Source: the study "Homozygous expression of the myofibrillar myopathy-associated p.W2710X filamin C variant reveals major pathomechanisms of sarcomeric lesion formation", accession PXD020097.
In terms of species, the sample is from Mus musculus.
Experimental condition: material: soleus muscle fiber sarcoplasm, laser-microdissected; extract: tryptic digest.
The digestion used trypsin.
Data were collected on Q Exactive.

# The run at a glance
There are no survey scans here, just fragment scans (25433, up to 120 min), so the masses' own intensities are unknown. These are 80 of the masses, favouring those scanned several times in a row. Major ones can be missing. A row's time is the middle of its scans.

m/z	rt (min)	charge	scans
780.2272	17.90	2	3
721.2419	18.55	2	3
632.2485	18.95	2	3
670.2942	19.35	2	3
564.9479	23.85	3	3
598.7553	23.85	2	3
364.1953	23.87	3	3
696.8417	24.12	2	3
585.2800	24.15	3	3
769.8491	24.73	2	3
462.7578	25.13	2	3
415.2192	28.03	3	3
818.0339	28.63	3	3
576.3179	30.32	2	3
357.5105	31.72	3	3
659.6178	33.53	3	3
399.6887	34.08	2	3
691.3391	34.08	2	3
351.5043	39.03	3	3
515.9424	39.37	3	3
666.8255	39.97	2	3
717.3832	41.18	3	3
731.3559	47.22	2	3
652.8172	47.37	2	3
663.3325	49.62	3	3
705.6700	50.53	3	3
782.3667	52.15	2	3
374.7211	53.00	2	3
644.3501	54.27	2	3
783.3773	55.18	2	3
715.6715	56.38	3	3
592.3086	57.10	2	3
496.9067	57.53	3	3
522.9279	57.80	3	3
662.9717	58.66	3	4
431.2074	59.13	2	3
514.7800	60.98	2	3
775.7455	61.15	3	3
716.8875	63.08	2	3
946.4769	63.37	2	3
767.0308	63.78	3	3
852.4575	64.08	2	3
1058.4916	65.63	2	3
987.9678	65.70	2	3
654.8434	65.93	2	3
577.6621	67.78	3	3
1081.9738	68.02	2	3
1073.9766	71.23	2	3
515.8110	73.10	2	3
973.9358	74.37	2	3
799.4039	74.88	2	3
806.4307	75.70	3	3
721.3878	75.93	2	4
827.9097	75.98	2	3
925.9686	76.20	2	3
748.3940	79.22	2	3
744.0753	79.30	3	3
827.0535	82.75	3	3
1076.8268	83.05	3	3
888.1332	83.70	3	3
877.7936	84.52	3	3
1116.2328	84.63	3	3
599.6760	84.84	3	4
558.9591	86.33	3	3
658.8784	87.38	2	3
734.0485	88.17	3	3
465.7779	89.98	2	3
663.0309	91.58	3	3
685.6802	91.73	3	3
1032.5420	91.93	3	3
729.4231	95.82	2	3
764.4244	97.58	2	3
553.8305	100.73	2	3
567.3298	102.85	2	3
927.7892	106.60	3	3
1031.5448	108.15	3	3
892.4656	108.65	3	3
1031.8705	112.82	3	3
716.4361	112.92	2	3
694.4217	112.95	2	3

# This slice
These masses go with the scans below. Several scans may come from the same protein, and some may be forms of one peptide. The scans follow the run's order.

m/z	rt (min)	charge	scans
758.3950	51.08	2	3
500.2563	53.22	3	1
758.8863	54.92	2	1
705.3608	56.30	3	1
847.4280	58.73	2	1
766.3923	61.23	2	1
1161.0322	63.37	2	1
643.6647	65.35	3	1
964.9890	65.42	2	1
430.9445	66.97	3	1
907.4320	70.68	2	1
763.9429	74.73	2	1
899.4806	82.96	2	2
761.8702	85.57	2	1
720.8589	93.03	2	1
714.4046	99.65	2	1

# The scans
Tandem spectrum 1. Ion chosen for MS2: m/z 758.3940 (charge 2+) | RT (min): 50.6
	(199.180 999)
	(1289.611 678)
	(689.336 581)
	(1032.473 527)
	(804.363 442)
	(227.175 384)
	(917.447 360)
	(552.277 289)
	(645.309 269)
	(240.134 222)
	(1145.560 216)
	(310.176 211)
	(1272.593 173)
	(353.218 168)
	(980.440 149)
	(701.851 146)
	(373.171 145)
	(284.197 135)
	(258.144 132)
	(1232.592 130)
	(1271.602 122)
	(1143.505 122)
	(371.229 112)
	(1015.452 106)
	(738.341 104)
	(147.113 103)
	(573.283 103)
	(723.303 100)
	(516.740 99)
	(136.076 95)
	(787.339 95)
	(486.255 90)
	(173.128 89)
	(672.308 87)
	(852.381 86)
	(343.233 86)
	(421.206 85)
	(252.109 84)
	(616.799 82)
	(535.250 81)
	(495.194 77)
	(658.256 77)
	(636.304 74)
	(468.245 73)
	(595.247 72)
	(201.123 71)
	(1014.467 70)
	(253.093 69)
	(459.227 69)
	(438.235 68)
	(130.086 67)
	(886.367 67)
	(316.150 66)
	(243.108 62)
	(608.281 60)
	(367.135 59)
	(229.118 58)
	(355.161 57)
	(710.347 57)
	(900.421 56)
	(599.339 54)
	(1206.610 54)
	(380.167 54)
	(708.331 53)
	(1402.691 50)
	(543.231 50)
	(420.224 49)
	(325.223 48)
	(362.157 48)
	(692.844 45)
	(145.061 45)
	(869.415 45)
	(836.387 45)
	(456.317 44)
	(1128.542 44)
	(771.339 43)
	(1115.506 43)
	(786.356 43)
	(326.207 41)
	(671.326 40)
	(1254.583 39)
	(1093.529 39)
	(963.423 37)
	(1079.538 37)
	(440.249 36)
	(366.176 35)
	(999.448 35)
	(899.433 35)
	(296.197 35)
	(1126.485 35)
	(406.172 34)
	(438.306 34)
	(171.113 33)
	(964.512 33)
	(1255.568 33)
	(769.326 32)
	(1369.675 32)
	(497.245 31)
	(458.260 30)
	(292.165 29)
Matched peaks: 130.086 y1-NH3 | 136.076 immonium Y | 145.061 int(GS) | 147.113 y1 | 171.113 int(LG) | 173.128 int(SL-CO) | 199.180 a2 | 201.123 int(SL) | 227.175 b2 | 229.118 int(LD) | 240.134 int(LGS-H2O) | 243.108 int(NQ) | 252.109 int(HN) | 253.093 int(DH) | 258.144 int(LGS) | 284.197 b3 | 292.165 y2-H2O | 310.176 y2 | 316.150 int(SLD) | 343.233 a4 | 353.218 b4-H2O | 366.176 int(IDH) | 367.135 int(DHN) | 371.229 b4 | 373.171 int(GSLD) | 380.167 int(HNQ) | 406.172 int(NQY) | 420.224 y3-H2O | 421.206 y3-NH3 | 438.235 y3 | 459.227 y7 2+ | 495.194 int(DHNQ) | 516.740 y8 2+ | 535.250 y4-NH3 | 543.231 int(HNQY) | 552.277 y4 | 573.283 y9 2+ | 599.339 b6 | 608.281 y10-NH3 2+ | 616.799 y10 2+ | 636.304 y11-H2O 2+ | 645.309 y11 2+ | 672.308 y5-NH3 | 689.336 y5 | 692.844 y12-H2O 2+ | 701.851 y12 2+ | 786.356 y6-H2O | 787.339 y6-NH3 | 804.363 y6 | 899.433 y7-H2O | 900.421 y7-NH3 | 917.447 y7 | 964.512 b9 | 1014.467 y8-H2O | 1015.452 y8-NH3 | 1032.473 y8 | 1145.560 y9 | 1206.610 b11 | 1232.592 y10 | 1271.602 y11-H2O | 1272.593 y11-NH3 | 1289.611 y11 | 1369.675 b12 | 1402.691 y12
Peptide: LLGSLDIDHNQYK
P(correct): 99%
From: Myosin-7 (Myh7, Q91Z83) (or a close relative)

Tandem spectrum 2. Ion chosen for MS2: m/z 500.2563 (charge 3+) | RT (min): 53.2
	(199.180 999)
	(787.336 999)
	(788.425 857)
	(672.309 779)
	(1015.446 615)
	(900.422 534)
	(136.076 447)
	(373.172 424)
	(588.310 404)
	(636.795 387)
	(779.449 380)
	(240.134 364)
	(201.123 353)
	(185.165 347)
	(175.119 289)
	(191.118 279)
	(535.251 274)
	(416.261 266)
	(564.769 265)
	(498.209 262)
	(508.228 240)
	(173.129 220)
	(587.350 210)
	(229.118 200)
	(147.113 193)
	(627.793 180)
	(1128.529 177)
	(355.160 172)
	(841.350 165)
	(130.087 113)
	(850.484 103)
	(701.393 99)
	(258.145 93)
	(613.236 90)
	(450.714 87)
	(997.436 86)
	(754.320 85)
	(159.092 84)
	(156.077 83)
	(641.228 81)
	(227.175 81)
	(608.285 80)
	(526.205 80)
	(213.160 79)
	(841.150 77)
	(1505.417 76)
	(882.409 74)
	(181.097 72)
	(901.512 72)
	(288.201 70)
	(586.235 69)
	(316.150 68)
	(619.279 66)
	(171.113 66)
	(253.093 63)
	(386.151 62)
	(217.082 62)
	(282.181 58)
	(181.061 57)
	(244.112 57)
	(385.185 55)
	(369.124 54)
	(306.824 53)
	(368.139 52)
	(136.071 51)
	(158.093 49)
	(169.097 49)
Compared with scan 1, the neutral mass is about 17.03 Da lighter. The peaks in common include that scan's b2 and y1. Shifted by that mass, divided by the ion's charge: that scan's y4 to 535.251, y5 to 672.309, y6 to 787.336, y7 to 900.422, y7 2+ to 450.714.
Matched peaks: 130.087 y1-NH3 | 136.076 immonium Y | 147.113 y1 | 171.113 int(LG) | 173.129 int(SL-CO) | 199.180 a2 | 201.123 int(SL) | 227.175 b2 | 229.118 int(LD) | 240.134 int(LGS-H2O) | 253.093 int(DH) | 258.145 int(LGS) | 316.150 int(SLD) | 373.172 int(GSLD) | 450.714 y7 2+ | 508.228 y8 2+ | 526.205 int(HN(-nh3)QY) | 535.251 y4 | 564.769 y9 2+ | 608.285 y10 2+ | 627.793 y11-H2O 2+ | 636.795 y11 2+ | 672.309 y5 | 787.336 y6 | 882.409 y7-H2O | 900.422 y7 | 997.436 y8-H2O | 1015.446 y8 | 1128.529 y9
Peptide: LLGSLDIDHN(-nh3)QYK
P(correct): 50%
Alternative assignments: LLGSLDIDHNQ(-nh3)YK 20%
These differ only in where the modification sits.
From: Myosin-7 (Myh7, Q91Z83) (or a close relative), if the peptide is right

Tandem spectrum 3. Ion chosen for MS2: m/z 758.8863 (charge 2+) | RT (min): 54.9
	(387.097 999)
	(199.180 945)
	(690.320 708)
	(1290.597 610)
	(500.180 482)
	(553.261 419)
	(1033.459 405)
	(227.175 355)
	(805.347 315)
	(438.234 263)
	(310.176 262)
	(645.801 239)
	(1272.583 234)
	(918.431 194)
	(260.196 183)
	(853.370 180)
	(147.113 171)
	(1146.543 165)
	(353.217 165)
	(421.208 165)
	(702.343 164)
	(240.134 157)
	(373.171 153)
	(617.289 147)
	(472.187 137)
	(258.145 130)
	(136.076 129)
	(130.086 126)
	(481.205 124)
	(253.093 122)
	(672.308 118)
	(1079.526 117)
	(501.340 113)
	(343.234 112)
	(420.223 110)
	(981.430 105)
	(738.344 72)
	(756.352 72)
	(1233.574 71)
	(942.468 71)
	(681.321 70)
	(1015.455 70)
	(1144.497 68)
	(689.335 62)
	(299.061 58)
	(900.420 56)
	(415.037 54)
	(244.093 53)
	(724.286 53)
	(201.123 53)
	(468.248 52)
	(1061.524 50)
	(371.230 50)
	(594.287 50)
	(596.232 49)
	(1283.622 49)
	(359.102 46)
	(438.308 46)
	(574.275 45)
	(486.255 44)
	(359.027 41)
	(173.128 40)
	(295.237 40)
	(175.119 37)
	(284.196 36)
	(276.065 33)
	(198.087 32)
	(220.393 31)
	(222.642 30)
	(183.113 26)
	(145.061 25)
Against scan 1, this peptide measures about 0.98 Da heavier. Shared peaks include that scan's b2, b3, b4, y1, y2 and y3. Moved by the same mass: scan 1's y4 to 553.261, y5 to 690.320, y6 to 805.347, y7 to 918.431, y8 to 1033.459.
Matched peaks: 130.086 y1-NH3 | 136.076 immonium Y | 145.061 int(GS) | 147.113 y1 | 173.128 int(SL-CO) | 183.113 int(SL-H2O) | 199.180 a2 | 201.123 int(SL) | 227.175 b2 | 240.134 int(LGS-H2O) | 244.093 int(N(deam)Q) | 253.093 int(DH) | 258.145 int(LGS) | 284.196 b3 | 310.176 y2 | 343.234 a4 | 353.217 b4-H2O | 371.230 b4 | 373.171 int(GSLD) | 420.223 y3-H2O | 421.208 y3-NH3 | 438.234 y3 | 481.205 int(DIDH) | 553.261 y4 | 617.289 y10 2+ | 645.801 y11 2+ | 690.320 y5 | 702.343 y12 2+ | 805.347 y6 | 900.420 y7-H2O | 918.431 y7 | 1015.455 y8-H2O | 1033.459 y8 | 1061.524 b10-H2O | 1146.543 y9 | 1233.574 y10 | 1272.583 y11-H2O | 1290.597 y11
Peptide: LLGSLDIDHN(deam)QYK
P(correct): 99%
From: Myosin-7 (Myh7, Q91Z83) (or a close relative)

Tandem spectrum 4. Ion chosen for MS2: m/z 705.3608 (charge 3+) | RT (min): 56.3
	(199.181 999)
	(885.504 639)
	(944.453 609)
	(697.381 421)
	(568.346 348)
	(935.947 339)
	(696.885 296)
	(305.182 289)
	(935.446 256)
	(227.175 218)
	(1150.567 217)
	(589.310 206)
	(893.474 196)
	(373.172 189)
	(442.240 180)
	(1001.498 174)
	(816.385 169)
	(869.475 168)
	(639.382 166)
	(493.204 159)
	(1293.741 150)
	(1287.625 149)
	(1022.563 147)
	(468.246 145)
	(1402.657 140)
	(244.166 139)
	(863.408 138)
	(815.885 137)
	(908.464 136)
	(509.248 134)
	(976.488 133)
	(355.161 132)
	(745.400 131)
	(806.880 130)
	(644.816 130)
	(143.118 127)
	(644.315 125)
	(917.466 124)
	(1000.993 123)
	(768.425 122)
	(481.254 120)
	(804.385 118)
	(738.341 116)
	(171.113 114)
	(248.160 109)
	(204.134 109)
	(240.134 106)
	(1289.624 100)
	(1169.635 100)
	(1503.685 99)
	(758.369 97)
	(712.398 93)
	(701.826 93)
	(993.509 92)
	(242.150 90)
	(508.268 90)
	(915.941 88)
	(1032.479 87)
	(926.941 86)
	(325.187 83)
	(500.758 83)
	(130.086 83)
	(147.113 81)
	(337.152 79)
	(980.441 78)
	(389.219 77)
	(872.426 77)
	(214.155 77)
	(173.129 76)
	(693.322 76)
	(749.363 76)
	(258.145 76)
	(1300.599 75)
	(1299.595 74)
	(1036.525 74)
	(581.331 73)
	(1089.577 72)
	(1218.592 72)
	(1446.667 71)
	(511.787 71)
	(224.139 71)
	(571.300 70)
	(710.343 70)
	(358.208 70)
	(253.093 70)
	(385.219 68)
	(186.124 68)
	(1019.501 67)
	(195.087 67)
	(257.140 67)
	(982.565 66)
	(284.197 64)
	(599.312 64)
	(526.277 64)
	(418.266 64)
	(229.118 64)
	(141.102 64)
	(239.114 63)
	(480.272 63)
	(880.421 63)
Relative to scan 1, this peptide measures about 598.29 Da heavier. Recurring here: that scan's b2, b3 and y1. Moved by the same mass: that scan's y2 to 908.464 (y7 here), y3 to 1036.525 (y8 here), y4 to 1150.567 (y9 here), y5 to 1287.625 (y10 here), y6 to 1402.657 (y11 here).
Matched peaks: 130.086 y1-NH3 | 147.113 y1 | 199.181 a2 | 227.175 b2 | 240.134 int(LGS-H2O) | 248.160 y2 | 258.145 int(LGS) | 284.197 b3 | 373.172 int(GSLD) | 385.219 y3 | 442.240 y4 | 571.300 y5-H2O | 581.331 b6-H2O | 589.310 y5 | 644.315 y10 2+ | 644.816 y10 2+ 13C | 693.322 y11-NH3 2+ | 701.826 y11 2+ | 745.400 y6 | 749.363 y12-H2O 2+ | 758.369 y12 2+ | 806.880 y13-H2O 2+ | 815.885 y13 2+ | 816.385 y13 2+ 13C | 872.426 y14 2+ | 908.464 y7 | 915.941 y15 2+ | 935.446 y16-H2O 2+ | 935.947 y16-NH3 2+ | 944.453 y16 2+ | 1000.993 y17 2+ | 1001.498 y17 2+ 13C | 1019.501 y8-NH3 | 1036.525 y8 | 1150.567 y9 | 1287.625 y10 | 1402.657 y11
Peptide: LLGSLDIDHNQYK(fo)FGHTK
P(correct): 90%
From: Myosin-7 (Myh7, Q91Z83) (or a close relative)

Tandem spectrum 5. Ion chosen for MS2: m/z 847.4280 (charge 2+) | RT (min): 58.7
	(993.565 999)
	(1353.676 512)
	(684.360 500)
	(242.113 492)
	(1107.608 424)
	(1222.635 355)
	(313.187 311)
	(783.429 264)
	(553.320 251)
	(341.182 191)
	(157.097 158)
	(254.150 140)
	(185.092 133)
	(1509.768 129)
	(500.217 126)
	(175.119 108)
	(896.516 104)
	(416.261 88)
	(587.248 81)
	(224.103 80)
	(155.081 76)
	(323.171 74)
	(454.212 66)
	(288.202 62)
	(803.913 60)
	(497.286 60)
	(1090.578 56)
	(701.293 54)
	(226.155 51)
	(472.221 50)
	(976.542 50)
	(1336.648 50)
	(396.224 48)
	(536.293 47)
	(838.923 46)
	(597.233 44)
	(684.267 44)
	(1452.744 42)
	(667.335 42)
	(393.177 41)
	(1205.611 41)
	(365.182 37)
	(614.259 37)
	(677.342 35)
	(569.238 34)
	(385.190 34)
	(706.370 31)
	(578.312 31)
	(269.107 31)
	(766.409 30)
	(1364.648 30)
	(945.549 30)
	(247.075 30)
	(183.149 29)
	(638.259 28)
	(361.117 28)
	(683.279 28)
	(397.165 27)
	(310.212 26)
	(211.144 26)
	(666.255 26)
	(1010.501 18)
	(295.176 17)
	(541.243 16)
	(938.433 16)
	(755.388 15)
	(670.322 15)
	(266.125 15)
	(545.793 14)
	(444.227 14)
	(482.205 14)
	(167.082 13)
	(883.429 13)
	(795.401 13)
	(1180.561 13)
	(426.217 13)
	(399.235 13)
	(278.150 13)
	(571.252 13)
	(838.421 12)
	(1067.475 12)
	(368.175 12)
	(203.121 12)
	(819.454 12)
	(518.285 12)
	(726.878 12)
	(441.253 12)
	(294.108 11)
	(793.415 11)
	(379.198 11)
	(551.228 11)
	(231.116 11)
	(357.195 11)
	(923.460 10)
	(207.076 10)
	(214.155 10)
Matched peaks: 155.081 int(PG) | 157.097 a2 | 167.082 b2-H2O | 175.119 y1 | 183.149 int(PL-CO) | 185.092 b2 | 203.121 int(VM-CO) | 211.144 int(PL) | 224.103 b3-H2O | 231.116 int(VM) | 242.113 b3 | 247.075 int(MD) | 254.150 int(PGV) | 266.125 int(HQ) | 269.107 int(MH) | 288.202 y2 | 310.212 int(PLV) | 313.187 a4 | 323.171 b4-H2O | 341.182 b4 | 361.117 int(MDN) | 368.175 int(VMH) | 385.190 int(PGVM) | 397.165 int(MHQ) | 399.235 y3-NH3 | 416.261 y3 | 441.253 int(PLVM) | 444.227 a5 | 454.212 b5-H2O | 472.221 b5 | 497.286 y8 2+ | 500.217 int(PGVMD) | 536.293 y4-NH3 | 545.793 y9-NH3 2+ | 553.320 y4 | 569.238 b6-H2O | 578.312 int(PLVMH) | 587.248 b6 | 614.259 int(PGVMDN) | 667.335 y5-NH3 | 677.342 y11 2+ | 683.279 b7-H2O | 684.267 b7-NH3 | 684.360 y5 | 701.293 b7 | 706.370 int(PLVMHQ) | 726.878 y12 2+ | 755.388 y13 2+ | 766.409 y6-NH3 | 783.429 y6 | 795.401 y14-NH3 2+ | 803.913 y14 2+ | 838.421 precursor-H2O 2+ | 838.923 precursor-NH3 2+ | 896.516 y7 | 976.542 y8-NH3 | 993.565 y8 | 1010.501 b10 | 1090.578 y9-NH3 | 1107.608 y9 | 1205.611 y10-NH3 | 1222.635 y10 | 1336.648 y11-NH3 | 1353.676 y11 | 1452.744 y12 | 1509.768 y13
Peptide: SPGVMDNPLVMHQLR
P(correct): 99%
From: Myosin-7 (Myh7, Q91Z83)

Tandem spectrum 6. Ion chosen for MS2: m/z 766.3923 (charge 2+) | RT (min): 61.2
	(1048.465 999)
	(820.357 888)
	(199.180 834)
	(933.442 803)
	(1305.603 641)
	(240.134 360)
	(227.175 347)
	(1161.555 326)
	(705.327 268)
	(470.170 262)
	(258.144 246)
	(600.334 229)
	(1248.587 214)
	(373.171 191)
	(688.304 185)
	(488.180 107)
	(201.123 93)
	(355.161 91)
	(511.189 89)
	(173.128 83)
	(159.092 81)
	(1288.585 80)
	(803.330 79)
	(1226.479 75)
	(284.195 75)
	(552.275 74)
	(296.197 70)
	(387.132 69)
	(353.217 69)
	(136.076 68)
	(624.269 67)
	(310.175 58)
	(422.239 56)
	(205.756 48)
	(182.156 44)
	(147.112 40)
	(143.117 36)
Against scan 1, this peptide measures about 16.00 Da heavier. The peaks in common include that scan's b2, b3, y1, y2 and y4. Moved by the same mass: scan 1's y5 to 705.327, y6 to 820.357, y7 to 933.442, y8 to 1048.465, y9 to 1161.555.
Matched peaks: 136.076 immonium Y | 147.112 y1 | 173.128 int(SL-CO) | 199.180 a2 | 201.123 int(SL) | 227.175 b2 | 240.134 int(LGS-H2O) | 258.144 int(LGS) | 284.195 b3 | 310.175 y2 | 353.217 b4-H2O | 373.171 int(GSLD) | 511.189 int(DH(ox)NQ) | 552.275 y4 | 688.304 y5-NH3 | 705.327 y5 | 803.330 y6-NH3 | 820.357 y6 | 933.442 y7 | 1048.465 y8 | 1161.555 y9 | 1248.587 y10 | 1288.585 y11-NH3 | 1305.603 y11
Peptide: LLGSLDIDH(ox)NQYK
P(correct): 90%
From: Myosin-7 (Myh7, Q91Z83) (or a close relative)

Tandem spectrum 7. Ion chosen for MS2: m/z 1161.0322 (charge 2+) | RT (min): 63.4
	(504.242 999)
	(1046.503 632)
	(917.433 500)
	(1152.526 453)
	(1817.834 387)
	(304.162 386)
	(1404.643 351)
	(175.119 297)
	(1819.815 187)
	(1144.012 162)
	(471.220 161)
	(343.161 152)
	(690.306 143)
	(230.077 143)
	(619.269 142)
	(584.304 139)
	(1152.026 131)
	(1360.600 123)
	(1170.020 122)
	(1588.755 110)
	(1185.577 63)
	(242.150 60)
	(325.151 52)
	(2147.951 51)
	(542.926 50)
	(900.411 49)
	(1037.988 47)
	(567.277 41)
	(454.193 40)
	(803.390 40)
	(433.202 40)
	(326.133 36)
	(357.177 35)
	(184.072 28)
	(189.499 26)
Matched peaks: 175.119 y1 | 230.077 b2 | 242.150 int(LQ) | 304.162 y2 | 325.151 b3-H2O | 326.133 b3-NH3 | 343.161 b3 | 357.177 int(DLQ) | 433.202 y3 | 454.193 b4-NH3 | 471.220 b4 | 504.242 y4 | 567.277 b5-NH3 | 584.304 b5 | 619.269 y5 | 690.306 y6 | 803.390 y7 | 900.411 y8-NH3 | 917.433 y8 | 1037.988 y18-NH3 2+ | 1046.503 y18 2+ | 1152.026 precursor-H2O 2+ | 1152.526 precursor-NH3 2+ | 1404.643 b12 | 1817.834 b16
Peptide: NDLQLQVQAEQDNLADAEER with a sodium ion in place of a proton (+21.982 Da) (unlocalised)
P(correct): 90%
From: Myosin-7 (Myh7, Q91Z83)

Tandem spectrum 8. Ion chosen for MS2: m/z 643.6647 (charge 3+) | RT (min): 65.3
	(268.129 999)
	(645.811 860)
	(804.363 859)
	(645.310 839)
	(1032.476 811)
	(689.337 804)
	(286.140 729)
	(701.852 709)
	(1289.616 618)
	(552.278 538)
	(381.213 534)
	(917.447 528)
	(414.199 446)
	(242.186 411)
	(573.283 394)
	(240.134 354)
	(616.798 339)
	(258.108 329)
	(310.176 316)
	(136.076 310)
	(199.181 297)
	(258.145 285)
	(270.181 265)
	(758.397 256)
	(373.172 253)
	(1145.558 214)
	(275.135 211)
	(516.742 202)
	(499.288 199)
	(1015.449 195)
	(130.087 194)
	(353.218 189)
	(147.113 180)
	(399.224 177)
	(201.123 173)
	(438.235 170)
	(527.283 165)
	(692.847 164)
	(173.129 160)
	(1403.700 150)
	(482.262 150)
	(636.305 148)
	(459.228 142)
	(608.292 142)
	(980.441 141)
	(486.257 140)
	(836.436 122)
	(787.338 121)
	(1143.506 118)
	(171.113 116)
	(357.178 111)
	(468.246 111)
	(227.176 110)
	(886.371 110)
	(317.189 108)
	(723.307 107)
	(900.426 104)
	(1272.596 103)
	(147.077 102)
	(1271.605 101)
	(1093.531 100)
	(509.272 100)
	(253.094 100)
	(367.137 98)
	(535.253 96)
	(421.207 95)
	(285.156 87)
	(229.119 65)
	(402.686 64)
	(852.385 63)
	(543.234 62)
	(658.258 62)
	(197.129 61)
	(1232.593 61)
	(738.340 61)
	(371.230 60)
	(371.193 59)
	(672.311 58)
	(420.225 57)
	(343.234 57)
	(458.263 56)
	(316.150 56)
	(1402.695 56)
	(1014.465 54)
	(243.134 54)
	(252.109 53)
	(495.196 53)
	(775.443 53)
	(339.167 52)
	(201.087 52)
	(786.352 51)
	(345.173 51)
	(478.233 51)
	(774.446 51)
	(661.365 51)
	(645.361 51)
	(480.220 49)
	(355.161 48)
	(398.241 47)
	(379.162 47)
Against scan 1, this peptide measures about 413.20 Da heavier. Recurring here: that scan's y9, y9 2+, y10, y10 2+, y11, y11 2+, y12 and y12 2+.
Matched peaks: 130.087 y1-NH3 | 136.076 immonium Y | 147.077 y2-NH3 2+ | 147.113 y1 | 171.113 int(LG) | 173.129 int(SL-CO) | 199.181 int(LL-CO) | 201.087 int(AE) | 201.123 int(SL) | 227.176 int(LL) | 229.119 int(LD) | 240.134 int(LGS-H2O) | 242.186 int(K(fo)L-CO) | 252.109 int(HN) | 253.094 int(DH) | 258.108 b3 | 258.145 int(LGS) | 268.129 y4-NH3 2+ | 270.181 int(K(fo)L) | 286.140 int(EK(fo)) | 310.176 y2 | 316.150 int(SLD) | 339.167 int(AEK(fo)-H2O) | 345.173 y5 2+ | 357.178 int(AEK(fo)) | 367.137 int(DHN) | 371.230 int(LLGS) | 373.172 int(GSLD) | 381.213 int(EK(fo)L-H2O) | 399.224 int(EK(fo)L) | 402.686 y6 2+ | 414.199 b4 | 420.225 y3-H2O | 421.207 y3-NH3 | 438.235 y3 | 459.228 y7 2+ | 480.220 int(IDHN) | 495.196 int(DHNQ) | 499.288 a5 | 509.272 b5-H2O | 516.742 y8 2+ | 527.283 b5 | 535.253 y4-NH3 | 543.234 int(HNQY) | 552.278 y4 | 573.283 y9 2+ | 608.292 y10-NH3 2+ | 616.798 y10 2+ | 636.305 y11-H2O 2+ | 645.310 y11 2+ | 645.811 y11 2+ 13C | 672.311 y5-NH3 | 689.337 y5 | 692.847 y12-H2O 2+ | 701.852 y12 2+ | 758.397 y13 2+ | 786.352 y6-H2O | 787.338 y6-NH3 | 804.363 y6 | 836.436 y14 2+ | 900.426 y7-NH3 | 917.447 y7 | 1014.465 y8-H2O | 1015.449 y8-NH3 | 1032.476 y8 | 1145.558 y9 | 1232.593 y10 | 1271.605 y11-H2O | 1272.596 y11-NH3 | 1289.616 y11 | 1402.695 y12
Peptide: GAEK(fo)LLGSLDIDHNQYK
P(correct): 90%
From: Myosin-7 (Myh7, Q91Z83) (or a close relative)

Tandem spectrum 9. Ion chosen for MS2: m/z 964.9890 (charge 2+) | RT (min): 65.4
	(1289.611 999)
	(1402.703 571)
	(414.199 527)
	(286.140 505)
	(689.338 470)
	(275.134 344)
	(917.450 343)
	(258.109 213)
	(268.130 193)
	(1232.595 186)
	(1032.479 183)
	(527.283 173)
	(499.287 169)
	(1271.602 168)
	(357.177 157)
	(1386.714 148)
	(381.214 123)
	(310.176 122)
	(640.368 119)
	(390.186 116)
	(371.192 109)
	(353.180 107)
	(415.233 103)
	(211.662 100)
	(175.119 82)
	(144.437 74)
The same neutral mass as scan 8, at another charge and at about the same time. The peaks in common include that scan's b5, y2, y5, y7, y8, y10, y11 and y12.
Matched peaks: 258.109 b3 | 268.130 int(EK(fo)-H2O) | 286.140 int(EK(fo)) | 310.176 y2 | 357.177 int(AEK(fo)) | 414.199 b4 | 499.287 a5 | 527.283 b5 | 640.368 b6 | 689.338 y5 | 917.450 y7 | 1032.479 y8 | 1232.595 y10 | 1271.602 y11-H2O | 1289.611 y11 | 1402.703 y12
Peptide: GAEK(fo)LLGSLDIDHNQYK
P(correct): 90%
From: Myosin-7 (Myh7, Q91Z83) (or a close relative)

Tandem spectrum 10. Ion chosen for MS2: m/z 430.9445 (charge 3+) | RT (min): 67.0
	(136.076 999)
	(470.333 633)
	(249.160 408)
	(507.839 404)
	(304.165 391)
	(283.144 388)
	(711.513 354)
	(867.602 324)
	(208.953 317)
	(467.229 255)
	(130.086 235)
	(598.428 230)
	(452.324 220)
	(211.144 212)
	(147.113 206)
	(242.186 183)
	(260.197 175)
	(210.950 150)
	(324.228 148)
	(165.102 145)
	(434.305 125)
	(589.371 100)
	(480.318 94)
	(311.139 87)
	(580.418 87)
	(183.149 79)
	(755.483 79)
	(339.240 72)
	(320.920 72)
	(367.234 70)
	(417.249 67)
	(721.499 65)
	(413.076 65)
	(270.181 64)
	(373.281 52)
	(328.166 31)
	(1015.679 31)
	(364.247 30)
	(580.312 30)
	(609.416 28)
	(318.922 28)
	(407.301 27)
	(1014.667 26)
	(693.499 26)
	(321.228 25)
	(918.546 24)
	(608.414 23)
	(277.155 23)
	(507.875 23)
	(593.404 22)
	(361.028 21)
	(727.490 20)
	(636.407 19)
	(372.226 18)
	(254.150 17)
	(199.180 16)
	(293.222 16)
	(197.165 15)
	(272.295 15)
Matched peaks: 130.086 y1-NH3 | 136.076 immonium Y | 147.113 y1 | 183.149 int(PL-CO) | 211.144 int(PL) | 242.186 y2-H2O | 249.160 a2 | 260.197 y2 | 270.181 int(K(fo)I) | 277.155 b2 | 283.144 int(YF-CO) | 304.165 int(FK(fo)) | 311.139 int(YF) | 324.228 int(PLL) | 339.240 int(IKP) | 373.281 y3 | 417.249 int(FK(fo)I) | 434.305 y7 2+ | 452.324 y4-H2O | 467.229 int(YFK(fo)) | 470.333 y4 | 507.839 y8 2+ | 580.312 b4 | 589.371 y9 2+ | 598.428 y5 | 711.513 y6 | 867.602 y7 | 918.546 b7 | 1014.667 y8
Peptide: LYFK(fo)IKPLLK
P(correct): 90%
From: Myosin-7 (Myh7, Q91Z83) (or a close relative)

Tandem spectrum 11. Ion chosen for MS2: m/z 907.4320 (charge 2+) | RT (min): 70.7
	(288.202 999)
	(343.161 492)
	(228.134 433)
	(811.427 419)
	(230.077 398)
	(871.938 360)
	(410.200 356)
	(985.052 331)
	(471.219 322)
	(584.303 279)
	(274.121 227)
Relative to scan 7, this peptide measures about 507.20 Da lighter. Recurring here: scan 7's b2, b3, b4 and b5.
Matched peaks: 228.134 int(QV) | 230.077 b2 | 343.161 b3 | 471.219 b4 | 584.303 b5 | 811.427 b7
Peptide: NDLQLQVQAEQDNLAD
P(correct): 90%
From: Myosin-7 (Myh7, Q91Z83)

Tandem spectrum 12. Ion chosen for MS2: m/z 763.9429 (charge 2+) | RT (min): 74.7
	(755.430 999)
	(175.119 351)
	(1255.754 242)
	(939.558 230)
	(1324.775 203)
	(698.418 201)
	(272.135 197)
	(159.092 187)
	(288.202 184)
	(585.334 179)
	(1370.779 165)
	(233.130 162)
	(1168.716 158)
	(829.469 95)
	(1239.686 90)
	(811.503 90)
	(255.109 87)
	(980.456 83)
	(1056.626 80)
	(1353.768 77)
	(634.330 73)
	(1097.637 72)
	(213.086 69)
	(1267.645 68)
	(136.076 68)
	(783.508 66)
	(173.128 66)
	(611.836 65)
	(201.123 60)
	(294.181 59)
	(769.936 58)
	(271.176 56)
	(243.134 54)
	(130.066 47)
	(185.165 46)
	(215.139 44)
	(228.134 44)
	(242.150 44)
Matched peaks: 159.092 immonium W | 173.128 int(SL-CO) | 175.119 y1 | 201.123 int(SL) | 228.134 int(NI) | 242.150 int(IQ) | 255.109 b2-NH3 | 271.176 y2-NH3 | 272.135 b2 | 288.202 y2 | 585.334 b5 | 611.836 b10-NH3 2+ | 698.418 b6 | 755.430 precursor-NH3 2+ | 783.508 a7 | 811.503 b7 | 829.469 y6 | 939.558 b8 | 1168.716 y9 | 1239.686 b10 | 1255.754 y10 | 1370.779 y11
Peptide: RDSLLIIQWNIR
P(correct): 99%
From: Myosin-7 (Myh7, Q91Z83)

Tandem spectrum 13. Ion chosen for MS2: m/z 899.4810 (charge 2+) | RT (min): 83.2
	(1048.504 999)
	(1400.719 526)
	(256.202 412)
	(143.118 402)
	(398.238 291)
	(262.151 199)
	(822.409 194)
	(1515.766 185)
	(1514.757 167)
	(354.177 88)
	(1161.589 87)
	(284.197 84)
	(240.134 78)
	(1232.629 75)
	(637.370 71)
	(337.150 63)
Matched peaks: 143.118 a1 | 240.134 int(PAA) | 256.202 a2 | 262.151 y2 | 284.197 b2 | 354.177 int(NPAA) | 398.238 b3 | 637.370 b6 | 822.409 y7 | 1048.504 y9 | 1161.589 y10 | 1232.629 y11 | 1400.719 y13 | 1514.757 y14 | 1515.766 y14 13C
Peptide: (cam)-ILNPAAIPEGQFIDSR
P(correct): 35%
From: Myosin-7 (Myh7, Q91Z83) (or a close relative), if the peptide is right

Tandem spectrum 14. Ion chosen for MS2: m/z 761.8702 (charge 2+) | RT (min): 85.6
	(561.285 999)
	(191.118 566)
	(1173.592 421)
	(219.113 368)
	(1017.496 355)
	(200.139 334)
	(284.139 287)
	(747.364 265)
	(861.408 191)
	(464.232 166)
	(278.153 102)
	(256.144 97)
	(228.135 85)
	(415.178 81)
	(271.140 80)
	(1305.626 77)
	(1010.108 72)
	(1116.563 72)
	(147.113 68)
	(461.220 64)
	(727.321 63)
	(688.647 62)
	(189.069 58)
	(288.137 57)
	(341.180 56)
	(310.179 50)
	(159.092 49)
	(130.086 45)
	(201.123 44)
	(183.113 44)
Matched peaks: 130.086 y1-NH3 | 147.113 y1 | 159.092 immonium W | 189.069 int(MG) | 191.118 a2 | 219.113 b2 | 256.144 int(WP-CO) | 271.140 int(K(fo)N) | 278.153 y2 | 284.139 int(WP) | 288.137 int(MGV) | 415.178 int(PWM) | 464.232 y3 | 561.285 y4 | 747.364 y5 | 861.408 y6 | 1017.496 y7 | 1116.563 y8 | 1173.592 y9
Peptide: AFMGVK(fo)NWPWMK
P(correct): 90%
From: Myosin-7 (Myh7, Q91Z83) (or a close relative)

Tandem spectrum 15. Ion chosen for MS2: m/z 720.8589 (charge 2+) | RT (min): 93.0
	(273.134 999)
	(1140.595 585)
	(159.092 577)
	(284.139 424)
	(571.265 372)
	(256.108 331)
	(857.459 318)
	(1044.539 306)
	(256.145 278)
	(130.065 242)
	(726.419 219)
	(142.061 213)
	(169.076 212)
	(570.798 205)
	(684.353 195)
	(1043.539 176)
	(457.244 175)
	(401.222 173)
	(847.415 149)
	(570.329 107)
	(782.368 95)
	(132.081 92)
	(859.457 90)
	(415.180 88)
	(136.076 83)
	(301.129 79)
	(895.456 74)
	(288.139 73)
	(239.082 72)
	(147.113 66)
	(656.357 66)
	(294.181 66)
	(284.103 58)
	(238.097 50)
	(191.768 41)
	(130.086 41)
Matched peaks: 130.086 y1-NH3 | 136.076 immonium Y | 147.113 y1 | 159.092 immonium W | 256.145 int(WP-CO) | 273.134 a2 | 284.103 b2-NH3 | 284.139 int(WP) | 288.139 int(MK(fo)) | 294.181 y2 | 301.129 b2 | 401.222 int(MK(fo)L) | 415.180 int(PWM) | 457.244 y3 | 570.329 y4 | 570.798 y8 2+ | 684.353 int(PWMK(fo)L) | 726.419 y5 | 847.415 int(PWMK(fo)LY) | 857.459 y6 | 1043.539 y7 | 1140.595 y8
Peptide: NWPWMK(fo)LYFK
P(correct): 90%
From: Myosin-7 (Myh7, Q91Z83) (or a close relative)

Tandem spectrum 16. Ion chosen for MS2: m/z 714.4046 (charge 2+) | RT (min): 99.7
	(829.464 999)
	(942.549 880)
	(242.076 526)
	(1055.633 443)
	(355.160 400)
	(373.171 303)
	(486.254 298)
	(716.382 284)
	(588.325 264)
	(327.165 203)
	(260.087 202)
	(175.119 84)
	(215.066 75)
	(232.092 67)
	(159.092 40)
Against scan 12, this peptide measures about 99.08 Da lighter. The peaks in common include scan 12's y1 and y6. Moved by the same mass: that scan's b5 to 486.254 (b4 here).
Matched peaks: 159.092 immonium W | 175.119 y1 | 232.092 a2 | 242.076 b2-H2O | 260.087 b2 | 355.160 b3-H2O | 373.171 b3 | 486.254 b4 | 588.325 y4 | 716.382 y5 | 829.464 y6 | 942.549 y7 | 1055.633 y8
Peptide: (cam)-DSLLIIQWNIR
P(correct): 70%
From: Myosin-7 (Myh7, Q91Z83), if the peptide is right

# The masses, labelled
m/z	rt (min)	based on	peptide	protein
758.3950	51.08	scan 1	LLGSLDIDHNQYK	Myh7 (or a close relative)
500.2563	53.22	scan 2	LLGSLDIDHN(-nh3)QYK (uncertain)	Myh7 (or a close relative), if the peptide is right
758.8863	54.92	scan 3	LLGSLDIDHN(deam)QYK	Myh7 (or a close relative)
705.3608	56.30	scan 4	LLGSLDIDHNQYK(fo)FGHTK	Myh7 (or a close relative)
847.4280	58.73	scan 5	SPGVMDNPLVMHQLR	Myh7
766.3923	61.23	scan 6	LLGSLDIDH(ox)NQYK	Myh7 (or a close relative)
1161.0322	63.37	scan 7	NDLQLQVQAEQDNLADAEER plus a sodium ion in place of a proton (+21.982 Da), site not determined	Myh7
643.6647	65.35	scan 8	GAEK(fo)LLGSLDIDHNQYK	Myh7 (or a close relative)
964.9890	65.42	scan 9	GAEK(fo)LLGSLDIDHNQYK	Myh7 (or a close relative)
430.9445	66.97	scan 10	LYFK(fo)IKPLLK	Myh7 (or a close relative)
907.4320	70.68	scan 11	NDLQLQVQAEQDNLAD	Myh7
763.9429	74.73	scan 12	RDSLLIIQWNIR	Myh7
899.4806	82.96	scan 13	(cam)-ILNPAAIPEGQFIDSR (only a guess)	Myh7 (or a close relative), if the peptide is right
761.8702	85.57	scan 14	AFMGVK(fo)NWPWMK	Myh7 (or a close relative)
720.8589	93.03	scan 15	NWPWMK(fo)LYFK	Myh7 (or a close relative)
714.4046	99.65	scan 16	(cam)-DSLLIIQWNIR (uncertain)	Myh7, if the peptide is right

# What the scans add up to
- Scans 1, 3, 4, 5, 6, 7, 8, 9, 10, 11, 12, 14 and 15: 10 peptides of Myosin-7 (Myh7, Q91Z83). These scans cover residues 680-694, 741-762, 808-841 and 885-904 of its 1935 residues. 6 of the peptides could also come from a close relative. Scans 2, 13 and 16 may belong here too.